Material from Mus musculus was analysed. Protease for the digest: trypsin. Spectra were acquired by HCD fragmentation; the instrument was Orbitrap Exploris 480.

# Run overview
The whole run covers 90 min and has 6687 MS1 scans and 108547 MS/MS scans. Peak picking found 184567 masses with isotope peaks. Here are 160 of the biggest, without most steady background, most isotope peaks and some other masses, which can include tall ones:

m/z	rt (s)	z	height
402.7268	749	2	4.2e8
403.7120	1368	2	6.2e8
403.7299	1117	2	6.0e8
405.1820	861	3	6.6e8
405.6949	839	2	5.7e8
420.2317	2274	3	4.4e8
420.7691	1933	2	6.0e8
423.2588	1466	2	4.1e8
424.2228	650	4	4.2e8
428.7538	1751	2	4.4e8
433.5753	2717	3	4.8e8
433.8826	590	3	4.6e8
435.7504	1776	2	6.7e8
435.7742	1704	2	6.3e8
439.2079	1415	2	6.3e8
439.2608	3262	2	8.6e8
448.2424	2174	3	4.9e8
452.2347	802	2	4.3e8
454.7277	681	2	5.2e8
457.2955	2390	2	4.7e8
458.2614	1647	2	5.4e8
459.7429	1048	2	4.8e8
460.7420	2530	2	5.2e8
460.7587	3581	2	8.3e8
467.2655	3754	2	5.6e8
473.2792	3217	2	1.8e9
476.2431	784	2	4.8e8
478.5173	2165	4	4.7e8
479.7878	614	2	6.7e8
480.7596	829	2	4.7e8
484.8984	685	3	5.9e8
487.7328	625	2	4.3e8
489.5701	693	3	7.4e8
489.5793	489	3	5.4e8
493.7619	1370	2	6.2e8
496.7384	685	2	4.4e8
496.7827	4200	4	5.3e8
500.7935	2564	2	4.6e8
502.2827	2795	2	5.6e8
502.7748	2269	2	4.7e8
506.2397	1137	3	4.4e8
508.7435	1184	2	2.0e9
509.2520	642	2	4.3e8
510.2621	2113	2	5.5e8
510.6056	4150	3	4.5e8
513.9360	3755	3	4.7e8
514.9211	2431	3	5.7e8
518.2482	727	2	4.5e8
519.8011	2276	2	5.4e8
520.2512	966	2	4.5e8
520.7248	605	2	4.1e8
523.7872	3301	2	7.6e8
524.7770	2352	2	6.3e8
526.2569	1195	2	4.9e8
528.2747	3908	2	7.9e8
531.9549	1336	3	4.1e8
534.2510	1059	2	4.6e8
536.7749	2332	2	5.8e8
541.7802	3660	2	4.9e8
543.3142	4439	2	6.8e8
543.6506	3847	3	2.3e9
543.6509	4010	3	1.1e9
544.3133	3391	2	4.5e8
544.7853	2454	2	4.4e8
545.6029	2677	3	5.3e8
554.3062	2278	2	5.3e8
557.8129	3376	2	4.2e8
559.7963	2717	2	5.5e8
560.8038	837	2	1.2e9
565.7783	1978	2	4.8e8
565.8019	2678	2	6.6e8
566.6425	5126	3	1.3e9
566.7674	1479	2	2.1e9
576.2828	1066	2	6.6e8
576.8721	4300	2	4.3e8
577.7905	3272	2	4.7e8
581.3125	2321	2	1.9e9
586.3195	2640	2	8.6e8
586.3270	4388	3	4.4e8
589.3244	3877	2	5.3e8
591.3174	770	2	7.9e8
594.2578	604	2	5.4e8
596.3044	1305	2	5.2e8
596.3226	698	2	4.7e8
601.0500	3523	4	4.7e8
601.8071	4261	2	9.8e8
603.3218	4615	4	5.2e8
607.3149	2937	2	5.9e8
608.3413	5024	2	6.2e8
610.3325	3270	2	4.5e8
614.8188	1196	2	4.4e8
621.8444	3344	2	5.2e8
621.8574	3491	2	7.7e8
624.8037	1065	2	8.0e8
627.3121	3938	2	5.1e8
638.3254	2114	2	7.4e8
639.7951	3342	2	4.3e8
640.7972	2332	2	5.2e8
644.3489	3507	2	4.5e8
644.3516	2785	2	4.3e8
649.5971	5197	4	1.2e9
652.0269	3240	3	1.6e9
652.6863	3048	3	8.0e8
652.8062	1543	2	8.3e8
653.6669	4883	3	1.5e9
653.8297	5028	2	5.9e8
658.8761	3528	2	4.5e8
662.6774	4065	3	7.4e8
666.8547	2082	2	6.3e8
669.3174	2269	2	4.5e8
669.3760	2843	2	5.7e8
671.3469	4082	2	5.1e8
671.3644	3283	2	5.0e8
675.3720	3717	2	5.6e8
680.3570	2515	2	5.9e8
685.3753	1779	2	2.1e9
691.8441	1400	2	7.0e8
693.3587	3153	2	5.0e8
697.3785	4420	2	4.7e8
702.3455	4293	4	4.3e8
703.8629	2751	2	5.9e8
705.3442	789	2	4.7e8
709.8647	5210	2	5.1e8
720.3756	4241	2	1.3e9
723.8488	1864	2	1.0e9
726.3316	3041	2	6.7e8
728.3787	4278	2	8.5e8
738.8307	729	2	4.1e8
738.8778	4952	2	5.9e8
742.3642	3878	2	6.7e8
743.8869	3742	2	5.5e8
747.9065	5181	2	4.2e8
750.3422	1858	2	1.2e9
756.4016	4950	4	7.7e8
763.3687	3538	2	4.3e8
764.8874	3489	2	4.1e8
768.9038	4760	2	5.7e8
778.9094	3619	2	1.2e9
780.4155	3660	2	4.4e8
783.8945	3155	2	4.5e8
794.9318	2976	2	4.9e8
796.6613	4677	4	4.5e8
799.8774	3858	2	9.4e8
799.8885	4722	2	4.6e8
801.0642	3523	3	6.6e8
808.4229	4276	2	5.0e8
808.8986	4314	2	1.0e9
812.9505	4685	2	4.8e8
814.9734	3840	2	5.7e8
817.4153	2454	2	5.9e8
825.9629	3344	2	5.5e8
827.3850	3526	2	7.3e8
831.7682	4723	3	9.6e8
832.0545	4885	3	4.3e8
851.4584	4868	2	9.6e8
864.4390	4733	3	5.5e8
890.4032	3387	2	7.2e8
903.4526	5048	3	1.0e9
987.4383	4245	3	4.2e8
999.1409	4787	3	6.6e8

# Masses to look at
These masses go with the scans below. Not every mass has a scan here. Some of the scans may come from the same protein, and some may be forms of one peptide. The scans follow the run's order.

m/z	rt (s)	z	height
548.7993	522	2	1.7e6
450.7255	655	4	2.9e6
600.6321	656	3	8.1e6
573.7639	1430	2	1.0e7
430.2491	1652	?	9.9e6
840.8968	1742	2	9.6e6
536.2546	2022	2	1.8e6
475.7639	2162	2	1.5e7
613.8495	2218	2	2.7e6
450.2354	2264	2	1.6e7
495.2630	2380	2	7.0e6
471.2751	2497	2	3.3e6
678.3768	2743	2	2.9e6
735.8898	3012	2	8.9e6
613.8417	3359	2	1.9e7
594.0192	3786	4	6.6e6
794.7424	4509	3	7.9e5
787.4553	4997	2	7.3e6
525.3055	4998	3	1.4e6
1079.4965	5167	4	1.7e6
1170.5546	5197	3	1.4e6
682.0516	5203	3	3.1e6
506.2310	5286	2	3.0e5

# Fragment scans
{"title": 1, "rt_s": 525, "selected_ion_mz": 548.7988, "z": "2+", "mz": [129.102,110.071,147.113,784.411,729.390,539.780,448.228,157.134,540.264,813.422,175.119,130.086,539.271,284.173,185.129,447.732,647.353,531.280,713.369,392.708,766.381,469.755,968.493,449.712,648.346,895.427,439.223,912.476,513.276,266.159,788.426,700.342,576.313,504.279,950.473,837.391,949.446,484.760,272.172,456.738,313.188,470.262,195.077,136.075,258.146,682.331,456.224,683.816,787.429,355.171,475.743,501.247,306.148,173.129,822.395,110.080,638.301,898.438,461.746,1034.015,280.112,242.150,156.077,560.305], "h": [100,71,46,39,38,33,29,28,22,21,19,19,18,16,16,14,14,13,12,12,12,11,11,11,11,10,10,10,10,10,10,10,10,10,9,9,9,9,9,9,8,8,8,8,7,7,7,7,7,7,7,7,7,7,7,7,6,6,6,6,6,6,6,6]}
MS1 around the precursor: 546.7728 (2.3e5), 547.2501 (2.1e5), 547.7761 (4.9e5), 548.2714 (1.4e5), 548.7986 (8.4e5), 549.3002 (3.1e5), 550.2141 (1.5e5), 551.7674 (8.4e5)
Top hit: ALQHSYLHK
Reliability: very high
Peaks accounted for: 147.11 is y1, 284.17 is y2, 647.35 is y5, 784.41 is y6, 392.71 is y6++, 912.48 is y7, 456.74 is y7++, 513.28 is y8++, 185.13 is b2, 313.19 is b3, 700.34 is b6, 813.42 is b7, 950.47 is b8, 475.74 is b8++, 129.10 is y1-H2O, 130.09 is y1-NH3, 266.16 is y2-H2O, 447.73 is y7-H2O++, 448.23 is y7-NH3++, 504.28 is y8-H2O++, 682.33 is b6-H2O, 157.13 is a2, 242.15 is int LQ, 501.25 is int HSYL, 110.07 is immonium H, 136.08 is immonium Y

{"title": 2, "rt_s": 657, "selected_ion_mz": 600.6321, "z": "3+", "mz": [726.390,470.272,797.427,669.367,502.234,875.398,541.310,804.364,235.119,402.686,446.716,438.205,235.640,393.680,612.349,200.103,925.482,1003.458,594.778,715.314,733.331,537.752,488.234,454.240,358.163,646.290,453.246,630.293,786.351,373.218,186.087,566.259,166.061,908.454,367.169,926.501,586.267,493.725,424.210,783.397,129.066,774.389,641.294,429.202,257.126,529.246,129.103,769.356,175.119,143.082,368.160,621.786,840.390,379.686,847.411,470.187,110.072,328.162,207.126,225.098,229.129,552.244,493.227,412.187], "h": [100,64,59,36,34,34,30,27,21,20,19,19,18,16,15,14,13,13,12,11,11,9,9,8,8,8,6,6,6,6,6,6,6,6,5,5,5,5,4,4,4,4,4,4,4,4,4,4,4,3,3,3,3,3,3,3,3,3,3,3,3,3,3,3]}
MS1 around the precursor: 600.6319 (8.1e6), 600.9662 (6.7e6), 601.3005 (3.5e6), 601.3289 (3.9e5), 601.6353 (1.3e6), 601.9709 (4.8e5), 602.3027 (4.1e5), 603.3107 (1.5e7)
Top hit: PHPGEGASAAQAGGAAPPTR
Reliability: very high
Peaks accounted for: 175.12 is y1, 373.22 is y3, 470.27 is y4, 235.64 is y4++, 541.31 is y5, 612.35 is y6, 669.37 is y7, 726.39 is y8, 797.43 is y9, 925.48 is y10, 235.12 is b2, 646.29 is b7, 733.33 is b8, 367.17 is b8++, 804.36 is b9, 402.69 is b9++, 875.40 is b10, 438.21 is b10++, 1003.46 is b11, 502.23 is b11++, 537.75 is b12++, 566.26 is b13++, 594.78 is b14++, 630.29 is b15++, 453.25 is y4-NH3, 908.45 is y10-NH3, 454.24 is y10-H2O++, 774.39 is y18-H2O++, 715.31 is b8-H2O, 358.16 is b8-H2O++, 786.35 is b9-H2O, 393.68 is b9-H2O++, 429.20 is b10-H2O++, 493.23 is b11-H2O++, 493.73 is b11-NH3++, 586.27 is b14-NH3++, 207.13 is a2, 847.41 is a10, 129.07 is int GA, 143.08 is int AA, 186.09 is int AGG, 200.10 is int AQ, 257.13 is int QAG, 328.16 is int AQAG, 110.07 is immonium H

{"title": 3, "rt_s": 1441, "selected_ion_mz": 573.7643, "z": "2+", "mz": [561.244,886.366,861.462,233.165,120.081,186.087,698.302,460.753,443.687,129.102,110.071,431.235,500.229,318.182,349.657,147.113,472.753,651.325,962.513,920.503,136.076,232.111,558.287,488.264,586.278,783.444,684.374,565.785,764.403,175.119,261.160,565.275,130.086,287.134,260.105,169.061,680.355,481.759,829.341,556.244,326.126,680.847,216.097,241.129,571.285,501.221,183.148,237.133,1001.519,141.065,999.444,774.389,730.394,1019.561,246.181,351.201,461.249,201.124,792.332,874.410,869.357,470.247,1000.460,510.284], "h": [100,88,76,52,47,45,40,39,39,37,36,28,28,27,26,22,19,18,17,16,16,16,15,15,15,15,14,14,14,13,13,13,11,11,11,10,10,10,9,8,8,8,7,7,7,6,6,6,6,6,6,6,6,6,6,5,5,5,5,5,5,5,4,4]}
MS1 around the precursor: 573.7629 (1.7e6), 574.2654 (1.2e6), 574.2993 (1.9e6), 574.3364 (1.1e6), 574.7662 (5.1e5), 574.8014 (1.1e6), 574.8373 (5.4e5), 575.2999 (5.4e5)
Top hit: FLGMHPC[Carbamidomethyl]ER
Reliability: very high
Peaks accounted for: 175.12 is y1, 561.24 is y4, 698.30 is y5, 349.66 is y5++, 829.34 is y6, 886.37 is y7, 443.69 is y7++, 999.44 is y8, 500.23 is y8++, 261.16 is b2, 318.18 is b3, 586.28 is b5, 287.13 is y2-NH3, 233.17 is a2, 558.29 is a5, 326.13 is int GMH, 110.07 is immonium H, 120.08 is immonium F
Likely also present: ANTPLYHGFK (2+, m/z 574.30): 147.11 is y1, 186.09 is b2, 351.20 is y3, 488.26 is y4, 651.33 is y5, 861.46 is y7, 962.51 is y8

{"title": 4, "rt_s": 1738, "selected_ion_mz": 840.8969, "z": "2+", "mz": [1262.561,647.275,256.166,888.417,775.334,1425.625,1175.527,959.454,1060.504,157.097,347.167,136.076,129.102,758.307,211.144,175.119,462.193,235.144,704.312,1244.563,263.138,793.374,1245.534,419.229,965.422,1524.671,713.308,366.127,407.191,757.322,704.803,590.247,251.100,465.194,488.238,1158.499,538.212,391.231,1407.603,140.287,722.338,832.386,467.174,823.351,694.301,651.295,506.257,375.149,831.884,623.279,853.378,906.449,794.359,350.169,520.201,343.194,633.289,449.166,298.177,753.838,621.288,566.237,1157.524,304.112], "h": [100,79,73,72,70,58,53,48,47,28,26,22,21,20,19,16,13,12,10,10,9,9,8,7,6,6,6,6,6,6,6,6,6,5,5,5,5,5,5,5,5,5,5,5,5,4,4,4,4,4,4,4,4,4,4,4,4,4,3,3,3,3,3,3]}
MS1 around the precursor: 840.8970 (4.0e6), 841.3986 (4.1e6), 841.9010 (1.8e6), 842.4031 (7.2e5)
Top hit: GVVYSDTALQGQDGDR
Reliability: very high
Peaks accounted for: 175.12 is y1, 347.17 is y3, 462.19 is y4, 590.25 is y5, 647.28 is y6, 775.33 is y7, 888.42 is y8, 959.45 is y9, 1060.50 is y10, 1175.53 is y11, 1262.56 is y12, 1425.63 is y13, 713.31 is y13++, 157.10 is b2, 256.17 is b3, 419.23 is b4, 506.26 is b5, 621.29 is b6, 722.34 is b7, 793.37 is b8, 906.45 is b9, 757.32 is y7-H2O, 758.31 is y7-NH3, 1157.52 is y11-H2O, 1158.50 is y11-NH3, 1244.56 is y12-H2O, 1245.53 is y12-NH3, 1407.60 is y13-H2O, 704.80 is y13-NH3++, 753.84 is y14-H2O++, 129.10 is a2, 391.23 is a4, 831.88 is precursor-H2O++, 832.39 is precursor-NH3++, 235.14 is int VY-CO, 263.14 is int VY, 304.11 is int SDT, 350.17 is int VYS, 366.13 is int YSD, 375.15 is int SDTA, 467.17 is int YSDT, 136.08 is immonium Y

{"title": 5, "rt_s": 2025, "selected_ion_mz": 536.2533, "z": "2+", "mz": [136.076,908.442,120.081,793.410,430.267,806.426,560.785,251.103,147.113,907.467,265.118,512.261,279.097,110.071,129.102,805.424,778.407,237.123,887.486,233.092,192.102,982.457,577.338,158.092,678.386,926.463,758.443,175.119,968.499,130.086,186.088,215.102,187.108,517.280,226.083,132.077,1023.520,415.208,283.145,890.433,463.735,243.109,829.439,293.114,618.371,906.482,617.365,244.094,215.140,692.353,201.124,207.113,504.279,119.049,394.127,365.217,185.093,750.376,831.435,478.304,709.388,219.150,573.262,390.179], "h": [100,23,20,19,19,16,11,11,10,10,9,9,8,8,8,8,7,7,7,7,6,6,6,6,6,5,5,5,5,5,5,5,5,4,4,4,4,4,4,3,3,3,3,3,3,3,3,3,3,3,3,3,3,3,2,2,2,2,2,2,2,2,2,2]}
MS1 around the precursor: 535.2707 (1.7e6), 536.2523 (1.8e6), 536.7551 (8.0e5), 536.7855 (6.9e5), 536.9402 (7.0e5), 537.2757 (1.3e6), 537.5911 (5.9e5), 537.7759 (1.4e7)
Top hit: YDDTFPSVK
Reliability: very high
Peaks accounted for: 147.11 is y1, 430.27 is y4, 577.34 is y5, 678.39 is y6, 793.41 is y7, 908.44 is y8, 279.10 is b2, 394.13 is b3, 129.10 is y1-H2O, 130.09 is y1-NH3, 890.43 is y8-H2O, 251.10 is a2, 185.09 is int PS, 187.11 is int SV, 120.08 is immonium F, 136.08 is immonium Y

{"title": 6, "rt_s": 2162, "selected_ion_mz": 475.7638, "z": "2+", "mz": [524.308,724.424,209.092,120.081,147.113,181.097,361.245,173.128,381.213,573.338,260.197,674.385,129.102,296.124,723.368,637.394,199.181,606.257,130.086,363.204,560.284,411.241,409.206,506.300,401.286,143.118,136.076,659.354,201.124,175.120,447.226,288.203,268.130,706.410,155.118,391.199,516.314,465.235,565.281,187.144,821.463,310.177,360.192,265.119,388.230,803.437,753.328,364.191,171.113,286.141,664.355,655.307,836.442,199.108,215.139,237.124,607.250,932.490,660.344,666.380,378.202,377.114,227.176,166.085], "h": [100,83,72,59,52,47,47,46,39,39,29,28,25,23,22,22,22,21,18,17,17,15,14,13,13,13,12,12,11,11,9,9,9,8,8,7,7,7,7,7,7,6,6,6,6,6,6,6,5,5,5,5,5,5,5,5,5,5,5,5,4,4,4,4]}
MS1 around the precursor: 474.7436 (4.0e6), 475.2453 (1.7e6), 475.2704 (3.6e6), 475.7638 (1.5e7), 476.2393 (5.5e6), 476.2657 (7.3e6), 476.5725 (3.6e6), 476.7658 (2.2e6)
Top hit: EPSLYTIK
Reliability: very high
Peaks accounted for: 147.11 is y1, 260.20 is y2, 361.25 is y3, 524.31 is y4, 637.39 is y5, 724.42 is y6, 411.24 is y7++, 129.10 is y1-H2O, 130.09 is y1-NH3, 506.30 is y4-H2O, 706.41 is y6-H2O, 209.09 is b2-H2O, 296.12 is b3-H2O, 409.21 is b4-H2O, 199.11 is a2, 286.14 is a3, 173.13 is int SL-CO, 187.14 is int TI-CO, 201.12 is int SL, 215.14 is int TI, 237.12 is int YT-CO, 265.12 is int YT, 360.19 is int LYT-H2O, 378.20 is int LYT, 465.24 is int SLYT, 136.08 is immonium Y
Likely also present: KTSC[Carbamidomethyl]EFTGDILR (3+, m/z 476.24): 175.12 is y1, 288.20 is y2, 401.29 is y3, 516.31 is y4, 573.34 is y5, 606.26 is b5, 674.39 is y6, 753.33 is b6

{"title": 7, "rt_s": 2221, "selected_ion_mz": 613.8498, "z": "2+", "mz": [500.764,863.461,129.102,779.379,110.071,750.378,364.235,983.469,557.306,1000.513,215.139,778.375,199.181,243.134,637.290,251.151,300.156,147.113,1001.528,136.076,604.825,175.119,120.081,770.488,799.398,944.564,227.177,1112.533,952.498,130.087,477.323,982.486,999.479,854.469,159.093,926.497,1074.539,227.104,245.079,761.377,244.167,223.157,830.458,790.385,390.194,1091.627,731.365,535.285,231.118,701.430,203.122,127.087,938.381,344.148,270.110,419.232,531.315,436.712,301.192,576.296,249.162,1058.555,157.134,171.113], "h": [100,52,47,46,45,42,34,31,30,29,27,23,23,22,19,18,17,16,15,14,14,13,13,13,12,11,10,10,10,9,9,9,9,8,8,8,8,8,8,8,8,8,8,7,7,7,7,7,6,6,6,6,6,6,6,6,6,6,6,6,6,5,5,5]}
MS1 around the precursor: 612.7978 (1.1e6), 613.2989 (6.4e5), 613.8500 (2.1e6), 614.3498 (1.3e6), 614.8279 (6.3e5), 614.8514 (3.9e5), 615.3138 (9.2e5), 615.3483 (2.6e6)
Top hit: ILHLLGQEGPK, carrying a sodium ion in place of a proton (+21.982 Da) at an undetermined site
Reliability: high
Peaks accounted for: 147.11 is y1, 244.17 is y2, 301.19 is y3, 637.29 is y6, 750.38 is y7, 863.46 is y8, 1000.51 is y9, 500.76 is y9++, 557.31 is y10++, 227.18 is b2, 364.24 is b3, 477.32 is b4, 926.50 is b8, 129.10 is y1-H2O, 130.09 is y1-NH3, 199.18 is a2, 171.11 is int LG, 223.16 is int LH-CO, 251.15 is int LH, 110.07 is immonium H

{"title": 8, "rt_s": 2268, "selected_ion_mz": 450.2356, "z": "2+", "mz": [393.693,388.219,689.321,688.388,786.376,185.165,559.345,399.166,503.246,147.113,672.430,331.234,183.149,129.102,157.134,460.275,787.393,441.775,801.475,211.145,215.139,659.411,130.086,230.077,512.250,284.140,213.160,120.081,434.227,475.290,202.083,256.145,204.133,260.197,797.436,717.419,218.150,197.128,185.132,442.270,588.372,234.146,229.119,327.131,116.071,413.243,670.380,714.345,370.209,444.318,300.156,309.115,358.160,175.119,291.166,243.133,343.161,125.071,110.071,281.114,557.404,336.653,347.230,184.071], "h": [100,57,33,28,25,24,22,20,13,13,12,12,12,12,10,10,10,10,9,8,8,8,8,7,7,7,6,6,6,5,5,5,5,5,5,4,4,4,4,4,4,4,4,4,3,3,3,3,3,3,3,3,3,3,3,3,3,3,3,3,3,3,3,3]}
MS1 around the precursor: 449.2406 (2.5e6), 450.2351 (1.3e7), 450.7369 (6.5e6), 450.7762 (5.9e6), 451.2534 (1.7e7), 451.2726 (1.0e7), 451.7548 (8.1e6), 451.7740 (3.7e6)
Top hit: LPWDPSGK
Reliability: very high
Peaks accounted for: 147.11 is y1, 204.13 is y2, 291.17 is y3, 388.22 is y4, 503.25 is y5, 689.32 is y6, 786.38 is y7, 393.69 is y7++, 211.15 is b2, 512.25 is b4, 129.10 is y1-H2O, 130.09 is y1-NH3, 370.21 is y4-H2O, 336.65 is y6-NH3++, 183.15 is a2, 256.15 is int PW-CO, 284.14 is int PW, 399.17 is int PWD

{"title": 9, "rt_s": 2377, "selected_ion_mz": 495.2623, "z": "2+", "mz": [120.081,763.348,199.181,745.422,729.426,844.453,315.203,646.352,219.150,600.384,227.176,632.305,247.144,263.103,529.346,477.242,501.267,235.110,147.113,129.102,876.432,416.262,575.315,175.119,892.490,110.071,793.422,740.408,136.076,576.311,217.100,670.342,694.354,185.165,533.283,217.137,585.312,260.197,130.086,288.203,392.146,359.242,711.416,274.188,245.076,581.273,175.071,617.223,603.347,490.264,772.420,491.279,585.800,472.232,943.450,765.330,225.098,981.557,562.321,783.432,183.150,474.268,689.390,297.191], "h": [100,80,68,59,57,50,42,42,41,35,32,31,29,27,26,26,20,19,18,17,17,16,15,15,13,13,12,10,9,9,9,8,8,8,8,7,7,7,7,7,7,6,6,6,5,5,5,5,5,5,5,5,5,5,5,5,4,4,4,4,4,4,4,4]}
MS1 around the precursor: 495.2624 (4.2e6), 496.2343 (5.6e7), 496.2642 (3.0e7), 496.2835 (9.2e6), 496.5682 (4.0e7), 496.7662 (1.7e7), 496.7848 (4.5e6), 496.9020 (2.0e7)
Top hit: LLMMGEPAK
Reliability: very high
Peaks accounted for: 147.11 is y1, 315.20 is y3, 501.27 is y5, 632.31 is y6, 763.35 is y7, 876.43 is y8, 227.18 is b2, 129.10 is y1-H2O, 130.09 is y1-NH3, 297.19 is y3-H2O, 199.18 is a2
Likely also present: SQIHDIVLVGGSTR (3+, m/z 494.61): 175.12 is y1, 477.24 is y5, 576.31 is y6, 689.39 is y7, 694.35 is b6, 793.42 is b7

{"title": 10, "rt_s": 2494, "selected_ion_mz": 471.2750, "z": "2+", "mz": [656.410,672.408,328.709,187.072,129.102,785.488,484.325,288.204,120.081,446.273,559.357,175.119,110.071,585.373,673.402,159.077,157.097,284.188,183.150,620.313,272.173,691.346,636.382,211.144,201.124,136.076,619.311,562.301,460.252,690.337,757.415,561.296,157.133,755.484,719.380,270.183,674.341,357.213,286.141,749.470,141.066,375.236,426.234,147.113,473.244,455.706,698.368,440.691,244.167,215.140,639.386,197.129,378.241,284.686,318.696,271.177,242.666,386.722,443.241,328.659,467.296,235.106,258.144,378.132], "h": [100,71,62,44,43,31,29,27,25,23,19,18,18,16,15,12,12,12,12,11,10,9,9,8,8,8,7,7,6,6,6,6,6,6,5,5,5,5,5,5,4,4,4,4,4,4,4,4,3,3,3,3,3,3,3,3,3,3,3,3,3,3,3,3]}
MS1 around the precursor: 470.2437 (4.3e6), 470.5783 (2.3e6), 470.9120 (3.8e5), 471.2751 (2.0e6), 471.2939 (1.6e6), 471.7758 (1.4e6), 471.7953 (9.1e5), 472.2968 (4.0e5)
Top hit: GEVPLASLR
Reliability: very high
Peaks accounted for: 175.12 is y1, 288.20 is y2, 375.24 is y3, 446.27 is y4, 559.36 is y5, 656.41 is y6, 328.71 is y6++, 755.48 is y7, 378.24 is y7++, 187.07 is b2, 286.14 is b3, 271.18 is y2-NH3, 639.39 is y6-NH3, 159.08 is a2, 258.14 is a3, 183.15 is int PL-CO, 197.13 is int VP, 201.12 is int SL, 211.14 is int PL
Likely also present: GVISTPVIR (2+, m/z 471.29): 157.10 is b2, 270.18 is b3, 357.21 is b4, 484.33 is y4, 585.37 is y5, 672.41 is y6, 785.49 is y7

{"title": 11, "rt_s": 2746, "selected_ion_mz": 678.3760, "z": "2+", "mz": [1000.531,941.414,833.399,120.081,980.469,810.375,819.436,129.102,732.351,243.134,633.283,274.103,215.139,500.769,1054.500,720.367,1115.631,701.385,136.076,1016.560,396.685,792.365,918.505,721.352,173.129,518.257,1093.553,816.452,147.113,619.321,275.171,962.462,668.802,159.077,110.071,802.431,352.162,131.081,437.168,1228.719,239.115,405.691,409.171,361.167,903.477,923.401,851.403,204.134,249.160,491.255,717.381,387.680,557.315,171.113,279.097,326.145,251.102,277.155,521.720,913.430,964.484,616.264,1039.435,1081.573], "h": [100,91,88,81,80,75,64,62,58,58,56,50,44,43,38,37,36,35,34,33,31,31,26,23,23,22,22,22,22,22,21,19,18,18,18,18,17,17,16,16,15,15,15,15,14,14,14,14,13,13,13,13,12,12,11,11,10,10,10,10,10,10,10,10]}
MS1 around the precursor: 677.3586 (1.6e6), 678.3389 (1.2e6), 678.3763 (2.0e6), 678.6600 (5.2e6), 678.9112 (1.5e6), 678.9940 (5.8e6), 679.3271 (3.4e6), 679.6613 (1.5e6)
Top hit: EILPTTPISEQK
Reliability: very high
Peaks accounted for: 147.11 is y1, 275.17 is y2, 701.39 is y6, 802.43 is y7, 903.48 is y8, 1000.53 is y9, 500.77 is y9++, 557.32 is y10++, 243.13 is b2, 1081.57 is b10, 129.10 is y1-H2O, 215.14 is a2

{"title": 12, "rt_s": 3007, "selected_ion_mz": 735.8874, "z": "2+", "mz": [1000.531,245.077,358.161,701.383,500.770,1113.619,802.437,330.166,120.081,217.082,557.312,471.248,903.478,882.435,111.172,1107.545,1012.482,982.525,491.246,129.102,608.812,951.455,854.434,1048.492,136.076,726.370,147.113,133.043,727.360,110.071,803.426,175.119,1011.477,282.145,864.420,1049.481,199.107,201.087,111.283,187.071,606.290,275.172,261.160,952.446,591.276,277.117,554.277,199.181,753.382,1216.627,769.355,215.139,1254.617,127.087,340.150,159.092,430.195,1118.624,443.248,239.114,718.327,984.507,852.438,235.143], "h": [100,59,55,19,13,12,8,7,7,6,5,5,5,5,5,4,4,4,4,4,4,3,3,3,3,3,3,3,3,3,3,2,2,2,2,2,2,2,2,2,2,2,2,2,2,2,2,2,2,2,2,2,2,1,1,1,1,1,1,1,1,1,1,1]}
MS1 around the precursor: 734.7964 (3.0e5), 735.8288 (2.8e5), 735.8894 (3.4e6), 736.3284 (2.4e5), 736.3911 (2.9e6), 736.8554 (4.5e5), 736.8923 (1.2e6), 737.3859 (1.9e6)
Relative to scan 11, the neutral mass is about 115.02 Da heavier. The peaks in common include scan 11's y1, y2, y6, y7, y8, y9, y9++ and y10++. Moved by the same mass: scan 11's b2 to 358.16 (b3 here).
Top hit: DEILPTTPISEQK
Reliability: very high
Peaks accounted for: 147.11 is y1, 275.17 is y2, 491.25 is y4, 701.38 is y6, 802.44 is y7, 903.48 is y8, 1000.53 is y9, 500.77 is y9++, 1113.62 is y10, 557.31 is y10++, 245.08 is b2, 358.16 is b3, 471.25 is b4, 129.10 is y1-H2O, 982.53 is y9-H2O, 340.15 is b3-H2O, 217.08 is a2, 330.17 is a3, 443.25 is a4, 199.11 is int PT

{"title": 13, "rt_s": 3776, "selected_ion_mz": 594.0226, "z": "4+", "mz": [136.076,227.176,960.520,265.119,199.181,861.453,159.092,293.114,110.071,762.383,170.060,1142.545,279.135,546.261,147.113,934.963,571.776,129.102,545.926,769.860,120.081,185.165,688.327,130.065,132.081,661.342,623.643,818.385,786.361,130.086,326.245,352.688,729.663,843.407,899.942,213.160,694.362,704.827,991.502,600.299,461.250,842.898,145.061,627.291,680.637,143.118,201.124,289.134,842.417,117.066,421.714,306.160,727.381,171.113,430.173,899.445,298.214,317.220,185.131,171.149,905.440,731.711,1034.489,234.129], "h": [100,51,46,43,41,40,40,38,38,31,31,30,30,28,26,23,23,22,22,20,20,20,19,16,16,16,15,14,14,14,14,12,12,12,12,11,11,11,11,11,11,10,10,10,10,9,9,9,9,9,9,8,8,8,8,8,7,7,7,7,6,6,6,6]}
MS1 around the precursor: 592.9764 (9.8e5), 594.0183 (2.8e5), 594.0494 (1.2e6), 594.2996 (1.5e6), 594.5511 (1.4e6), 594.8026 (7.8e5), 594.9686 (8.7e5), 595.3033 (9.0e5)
Top hit: no confident match
Part of the spectrum fits: LLVVC[Carbamidomethyl]DVALGK (2+, m/z 593.85): 147.11 is y1, 227.18 is b2, 317.22 is y3, 326.25 is b3, 762.38 is y7, 861.45 is y8, 960.52 is y9

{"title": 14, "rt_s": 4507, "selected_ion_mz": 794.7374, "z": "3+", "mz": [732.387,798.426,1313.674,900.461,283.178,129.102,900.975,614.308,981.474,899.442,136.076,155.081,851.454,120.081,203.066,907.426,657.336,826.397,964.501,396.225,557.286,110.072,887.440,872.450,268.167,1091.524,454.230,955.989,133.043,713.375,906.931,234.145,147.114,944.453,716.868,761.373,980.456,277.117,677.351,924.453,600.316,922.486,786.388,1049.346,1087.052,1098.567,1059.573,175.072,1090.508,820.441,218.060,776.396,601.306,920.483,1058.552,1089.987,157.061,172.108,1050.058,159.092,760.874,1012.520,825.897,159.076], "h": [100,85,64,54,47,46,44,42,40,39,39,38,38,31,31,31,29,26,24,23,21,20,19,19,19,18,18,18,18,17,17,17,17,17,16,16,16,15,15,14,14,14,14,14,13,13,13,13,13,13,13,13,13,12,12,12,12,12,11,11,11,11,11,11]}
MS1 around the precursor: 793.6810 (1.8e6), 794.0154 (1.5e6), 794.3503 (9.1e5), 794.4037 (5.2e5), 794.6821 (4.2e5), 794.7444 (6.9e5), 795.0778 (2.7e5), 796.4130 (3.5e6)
Top hit: GEPGLQ[Deamidated]GFPGKPGFLGEVGPPGMR
Reliability: low
Alternatives: GEPGLQGFPGKPGFLGEVGPPGMR picked at isotope +1 - very low
A deamidated peptide is hard to tell from a heavier isotope of the unmodified one.
Fragments explained for the leading candidate: 557.29 is y5, 614.31 is y6, 713.38 is y7, 899.44 is y9, 1012.52 is y10, 1313.67 is y13, 657.34 is y13++, 798.43 is y16++, 900.46 is y18++, 1098.57 is y22++, 454.23 is b5, 955.99 is y19-H2O++, 159.08 is a2, 268.17 is int PGL, 283.18 is int PGK, 120.08 is immonium F

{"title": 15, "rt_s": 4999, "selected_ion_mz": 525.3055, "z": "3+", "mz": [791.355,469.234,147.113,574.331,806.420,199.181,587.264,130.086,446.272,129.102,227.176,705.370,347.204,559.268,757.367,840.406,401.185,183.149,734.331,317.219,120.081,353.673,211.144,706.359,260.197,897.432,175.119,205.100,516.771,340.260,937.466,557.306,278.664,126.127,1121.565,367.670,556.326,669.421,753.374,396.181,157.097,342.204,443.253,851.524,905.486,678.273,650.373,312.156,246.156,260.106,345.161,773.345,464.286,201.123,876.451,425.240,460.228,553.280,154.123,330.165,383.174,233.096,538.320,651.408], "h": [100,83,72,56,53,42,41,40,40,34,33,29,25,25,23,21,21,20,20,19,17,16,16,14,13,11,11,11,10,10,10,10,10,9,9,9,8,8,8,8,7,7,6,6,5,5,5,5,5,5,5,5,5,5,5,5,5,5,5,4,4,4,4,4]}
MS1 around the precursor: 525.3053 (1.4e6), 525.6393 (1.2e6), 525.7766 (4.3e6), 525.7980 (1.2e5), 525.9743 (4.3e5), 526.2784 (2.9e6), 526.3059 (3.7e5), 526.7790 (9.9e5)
Top hit: LLLLDTVTMQVTAR
Reliability: very high
Peaks accounted for: 175.12 is y1, 246.16 is y2, 347.20 is y3, 446.27 is y4, 574.33 is y5, 705.37 is y6, 806.42 is y7, 905.49 is y8, 1121.57 is y10, 227.18 is b2, 340.26 is b3, 669.42 is b6, 556.33 is y5-H2O, 557.31 is y5-NH3, 278.66 is y5-H2O++, 651.41 is b6-H2O, 851.52 is b8-H2O, 199.18 is a2, 312.16 is int LDT-H2O, 330.17 is int LDT, 342.20 is int LLD, 443.25 is int LLDT

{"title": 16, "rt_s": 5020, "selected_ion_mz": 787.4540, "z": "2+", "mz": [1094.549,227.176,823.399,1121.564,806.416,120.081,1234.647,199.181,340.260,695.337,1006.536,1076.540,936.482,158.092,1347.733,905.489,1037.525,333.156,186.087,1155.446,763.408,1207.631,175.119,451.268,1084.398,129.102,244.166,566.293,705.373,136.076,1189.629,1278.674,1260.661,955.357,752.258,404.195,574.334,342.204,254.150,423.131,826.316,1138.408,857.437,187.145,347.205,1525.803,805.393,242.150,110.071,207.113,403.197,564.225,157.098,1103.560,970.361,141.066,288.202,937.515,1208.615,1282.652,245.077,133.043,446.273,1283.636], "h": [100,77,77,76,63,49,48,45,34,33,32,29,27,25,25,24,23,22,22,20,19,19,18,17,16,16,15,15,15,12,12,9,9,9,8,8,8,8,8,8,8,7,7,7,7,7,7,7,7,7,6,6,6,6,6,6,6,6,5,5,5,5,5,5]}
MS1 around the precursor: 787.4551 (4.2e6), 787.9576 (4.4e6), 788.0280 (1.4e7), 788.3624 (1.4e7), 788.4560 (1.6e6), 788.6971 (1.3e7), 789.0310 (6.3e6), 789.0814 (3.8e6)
Same neutral mass as scan 15, in a different charge state and at about the same time. Recurring here: scan 15's y1, y3, y4, y5, y6, y7, y8 and y10.
Top hit: LLLLDTVTMQVTAR
Reliability: very high
Peaks accounted for: 175.12 is y1, 347.21 is y3, 446.27 is y4, 574.33 is y5, 705.37 is y6, 806.42 is y7, 905.49 is y8, 1006.54 is y9, 1121.56 is y10, 1234.65 is y11, 1347.73 is y12, 227.18 is b2, 340.26 is b3, 158.09 is y1-NH3, 1103.56 is y10-H2O, 199.18 is a2, 342.20 is int LLD
Likely also present: NAFAC[Carbamidomethyl]FDEEAIGTIQEDYLR (3+, m/z 788.02): 186.09 is b2, 288.20 is y2, 333.16 is b3, 404.20 is b4, 451.27 is y3, 564.23 is b5, 566.29 is y4, 695.34 is y5, 823.40 is y6, 826.32 is b7, 936.48 is y7, 955.36 is b8, 1037.53 is y8, 1094.55 is y9, 1155.45 is b10, 1207.63 is y10, 1278.67 is y11

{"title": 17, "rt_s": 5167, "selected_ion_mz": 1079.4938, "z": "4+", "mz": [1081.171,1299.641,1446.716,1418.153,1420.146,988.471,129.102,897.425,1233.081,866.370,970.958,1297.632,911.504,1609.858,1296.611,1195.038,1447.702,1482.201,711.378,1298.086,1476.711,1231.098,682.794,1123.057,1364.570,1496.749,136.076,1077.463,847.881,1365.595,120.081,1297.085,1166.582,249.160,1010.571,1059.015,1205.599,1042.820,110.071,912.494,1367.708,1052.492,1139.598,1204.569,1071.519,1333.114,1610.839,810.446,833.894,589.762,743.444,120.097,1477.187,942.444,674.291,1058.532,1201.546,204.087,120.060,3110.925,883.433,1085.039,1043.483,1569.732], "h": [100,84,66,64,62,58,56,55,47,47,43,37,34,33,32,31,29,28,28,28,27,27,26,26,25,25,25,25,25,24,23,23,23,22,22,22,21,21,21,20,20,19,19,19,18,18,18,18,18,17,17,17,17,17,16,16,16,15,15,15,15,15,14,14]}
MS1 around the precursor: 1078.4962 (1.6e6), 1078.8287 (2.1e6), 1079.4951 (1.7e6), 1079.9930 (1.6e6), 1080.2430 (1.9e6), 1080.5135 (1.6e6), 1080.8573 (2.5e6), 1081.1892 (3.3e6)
Top hit: FTVKDC[Carbamidomethyl]DPNTGEIDEEGYEDEYVLEDLEVTVADHIQK
Reliability: high
Peaks accounted for: 711.38 is y6, 810.45 is y7, 911.50 is y8, 1010.57 is y9, 1139.60 is y10, 1367.71 is y12, 1496.75 is y13, 1609.86 is y14, 1058.53 is y18++, 1123.06 is y19++, 1204.57 is y20++, 1233.08 is y21++, 1297.63 is y22++, 866.37 is b7, 1077.46 is b9, 589.76 is b10++, 1364.57 is b12, 682.79 is b12++, 129.10 is y1-H2O, 674.29 is b12-NH3++, 110.07 is immonium H, 120.08 is immonium F, 136.08 is immonium Y

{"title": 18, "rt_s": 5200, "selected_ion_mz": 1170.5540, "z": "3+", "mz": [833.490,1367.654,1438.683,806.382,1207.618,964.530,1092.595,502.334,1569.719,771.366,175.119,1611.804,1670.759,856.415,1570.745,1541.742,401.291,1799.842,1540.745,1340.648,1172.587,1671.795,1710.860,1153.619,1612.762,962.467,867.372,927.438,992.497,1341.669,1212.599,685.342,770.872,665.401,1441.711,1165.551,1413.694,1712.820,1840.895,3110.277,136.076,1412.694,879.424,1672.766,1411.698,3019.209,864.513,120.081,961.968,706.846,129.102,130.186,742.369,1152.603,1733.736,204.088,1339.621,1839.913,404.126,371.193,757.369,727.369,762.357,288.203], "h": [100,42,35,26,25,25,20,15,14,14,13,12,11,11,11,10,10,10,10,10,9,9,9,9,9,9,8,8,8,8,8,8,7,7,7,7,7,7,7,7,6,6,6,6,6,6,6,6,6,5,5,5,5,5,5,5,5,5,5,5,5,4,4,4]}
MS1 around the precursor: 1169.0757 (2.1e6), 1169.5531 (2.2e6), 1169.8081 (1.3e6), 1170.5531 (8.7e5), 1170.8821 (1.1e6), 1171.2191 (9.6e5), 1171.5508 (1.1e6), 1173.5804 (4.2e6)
Top hit: GWQELAGHLGYQAEAVETMAC[Carbamidomethyl]DQMPAYTLLR
Reliability: very high
Peaks accounted for: 175.12 is y1, 288.20 is y2, 401.29 is y3, 502.33 is y4, 665.40 is y5, 833.49 is y7, 964.53 is y8, 1092.60 is y9, 1207.62 is y10, 1367.65 is y11, 1438.68 is y12, 1569.72 is y13, 1670.76 is y14, 1799.84 is y15, 685.34 is b6, 879.42 is b8, 992.50 is b9, 1212.60 is b11, 1340.65 is b12, 1411.70 is b13, 1540.75 is b14, 770.87 is b14++, 806.38 is b15++, 762.36 is b14-NH3++, 961.97 is b18-H2O++, 371.19 is int QEL, 404.13 is int C[Carbamidomethyl]DQ, 136.08 is immonium Y, 962.47 is b18-H2O++ isotope, 1412.69 is b13 isotope, 1413.69 is b13 2nd isotope, 1541.74 is b14 isotope

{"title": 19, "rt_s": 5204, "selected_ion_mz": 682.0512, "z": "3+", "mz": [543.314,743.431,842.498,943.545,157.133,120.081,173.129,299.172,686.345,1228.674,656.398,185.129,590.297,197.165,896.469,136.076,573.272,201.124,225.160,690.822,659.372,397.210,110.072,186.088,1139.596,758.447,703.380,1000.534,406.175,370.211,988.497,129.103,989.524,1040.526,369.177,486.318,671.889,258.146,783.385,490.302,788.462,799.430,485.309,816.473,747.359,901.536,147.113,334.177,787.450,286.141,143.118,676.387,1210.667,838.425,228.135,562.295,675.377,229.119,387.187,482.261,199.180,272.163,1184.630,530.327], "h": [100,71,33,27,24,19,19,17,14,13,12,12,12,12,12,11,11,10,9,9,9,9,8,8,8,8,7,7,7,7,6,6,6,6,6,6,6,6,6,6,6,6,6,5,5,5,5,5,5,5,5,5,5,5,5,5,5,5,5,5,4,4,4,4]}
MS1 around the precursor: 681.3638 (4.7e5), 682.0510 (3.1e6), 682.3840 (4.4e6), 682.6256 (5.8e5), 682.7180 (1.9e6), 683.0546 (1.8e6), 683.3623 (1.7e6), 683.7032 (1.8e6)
Top hit: ALNAGYILN[Deamidated]GLTVSIPGLEK
Reliability: very high
Peaks accounted for: 147.11 is y1, 543.31 is y5, 272.16 is y5++, 656.40 is y6, 743.43 is y7, 842.50 is y8, 943.55 is y9, 1228.67 is y12, 185.13 is b2, 299.17 is b3, 370.21 is b4, 590.30 is b6, 703.38 is b7, 816.47 is b8, 988.50 is b10, 129.10 is y1-H2O, 258.15 is y2-H2O, 1210.67 is y12-H2O, 573.27 is b6-NH3, 686.35 is b7-NH3, 799.43 is b8-NH3, 1184.63 is b12-H2O, 157.13 is a2, 562.30 is a6, 788.46 is a8, 676.39 is precursor-NH3+++, 173.13 is int TV-CO, 186.09 is int NA, 201.12 is int TV, 228.14 is int LN, 229.12 is int LN[Deamidated], 286.14 is int LN[Deamidated]G, 334.18 is int GYI, 387.19 is int N[Deamidated]GLT, 397.21 is int PGLE, 406.18 is int NAGY, 136.08 is immonium Y

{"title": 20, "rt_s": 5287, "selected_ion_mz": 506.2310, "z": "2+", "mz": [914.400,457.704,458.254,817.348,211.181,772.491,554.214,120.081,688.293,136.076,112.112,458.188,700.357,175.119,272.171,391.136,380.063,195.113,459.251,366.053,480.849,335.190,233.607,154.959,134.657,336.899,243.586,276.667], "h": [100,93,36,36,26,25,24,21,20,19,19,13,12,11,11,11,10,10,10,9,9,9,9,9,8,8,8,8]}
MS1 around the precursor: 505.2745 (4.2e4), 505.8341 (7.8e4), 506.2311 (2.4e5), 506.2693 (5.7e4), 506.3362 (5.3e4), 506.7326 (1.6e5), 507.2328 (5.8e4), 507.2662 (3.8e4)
Top hit: PPEDDWPR
Reliability: very high
Peaks accounted for: 175.12 is y1, 272.17 is y2, 458.25 is y3, 817.35 is y6, 914.40 is y7, 457.70 is y7++, 195.11 is b2, 554.21 is b5

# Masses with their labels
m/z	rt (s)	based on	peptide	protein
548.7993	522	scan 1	ALQHSYLHK	Cdk4
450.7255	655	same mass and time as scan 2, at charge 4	PHPGEGASAAQAGGAAPPTR	Copz2
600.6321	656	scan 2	PHPGEGASAAQAGGAAPPTR	Copz2
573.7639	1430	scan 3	FLGMHPC[Carbamidomethyl]ER	Copg1
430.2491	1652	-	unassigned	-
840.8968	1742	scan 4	GVVYSDTALQGQDGDR	Nradd
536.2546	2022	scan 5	YDDTFPSVK	Copz2
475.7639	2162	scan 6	EPSLYTIK	Copz2
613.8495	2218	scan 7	ILHLLGQEGPK + a sodium ion in place of a proton (+21.982 Da) (site open)	Copg1
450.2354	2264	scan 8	LPWDPSGK	Rps3
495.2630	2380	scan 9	LLMMGEPAK	Nradd
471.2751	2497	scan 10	GEVPLASLR	Col8a1
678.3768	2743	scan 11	EILPTTPISEQK	Rps3
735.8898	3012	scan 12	DEILPTTPISEQK	Rps3
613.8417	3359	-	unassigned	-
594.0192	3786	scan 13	unassigned	-
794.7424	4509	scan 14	GEPGLQ[Deamidated]GFPGKPGFLGEVGPPGMR (uncertain)	Col8a1, if the peptide is right
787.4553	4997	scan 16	LLLLDTVTMQVTAR	Copg1
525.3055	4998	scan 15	LLLLDTVTMQVTAR	Copg1
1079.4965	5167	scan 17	FTVKDC[Carbamidomethyl]DPNTGEIDEEGYEDEYVLEDLEVTVADHIQK	Copg1
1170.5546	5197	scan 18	GWQELAGHLGYQAEAVETMAC[Carbamidomethyl]DQMPAYTLLR	Nradd
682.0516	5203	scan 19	ALNAGYILN[Deamidated]GLTVSIPGLEK	Copg1
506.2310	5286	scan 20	PPEDDWPR	Cdk4

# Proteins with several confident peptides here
- Scans 1 and 20: 2 peptides of Cyclin-dependent kinase 4 (Cdk4, P30285). These scans cover residues 233-240 and 289-297 of its 303 residues.
- Scans 2, 5 and 6: 3 peptides of Coatomer subunit zeta-2 (Copz2, Q9JHH9). These scans cover residues 10-29, 35-42 and 59-67 of its 205 residues.
- Scans 3, 7, 15, 16, 17 and 19: 5 peptides of Coatomer subunit gamma-1 (Copg1, Q9QZE5). These scans cover residues 455-465, 541-560, 730-766, 807-815 and 846-859 of its 874 residues.
- Scans 4, 9 and 18: 3 peptides of Death domain-containing membrane protein NRADD (Nradd, Q8CJ26). These scans cover residues 8-23 and 148-187 of its 228 residues.
- Scans 8, 11 and 12: 3 peptides of Small ribosomal subunit protein uS3 (Rps3, P62908). These scans cover residues 190-197 and 215-227 of its 243 residues.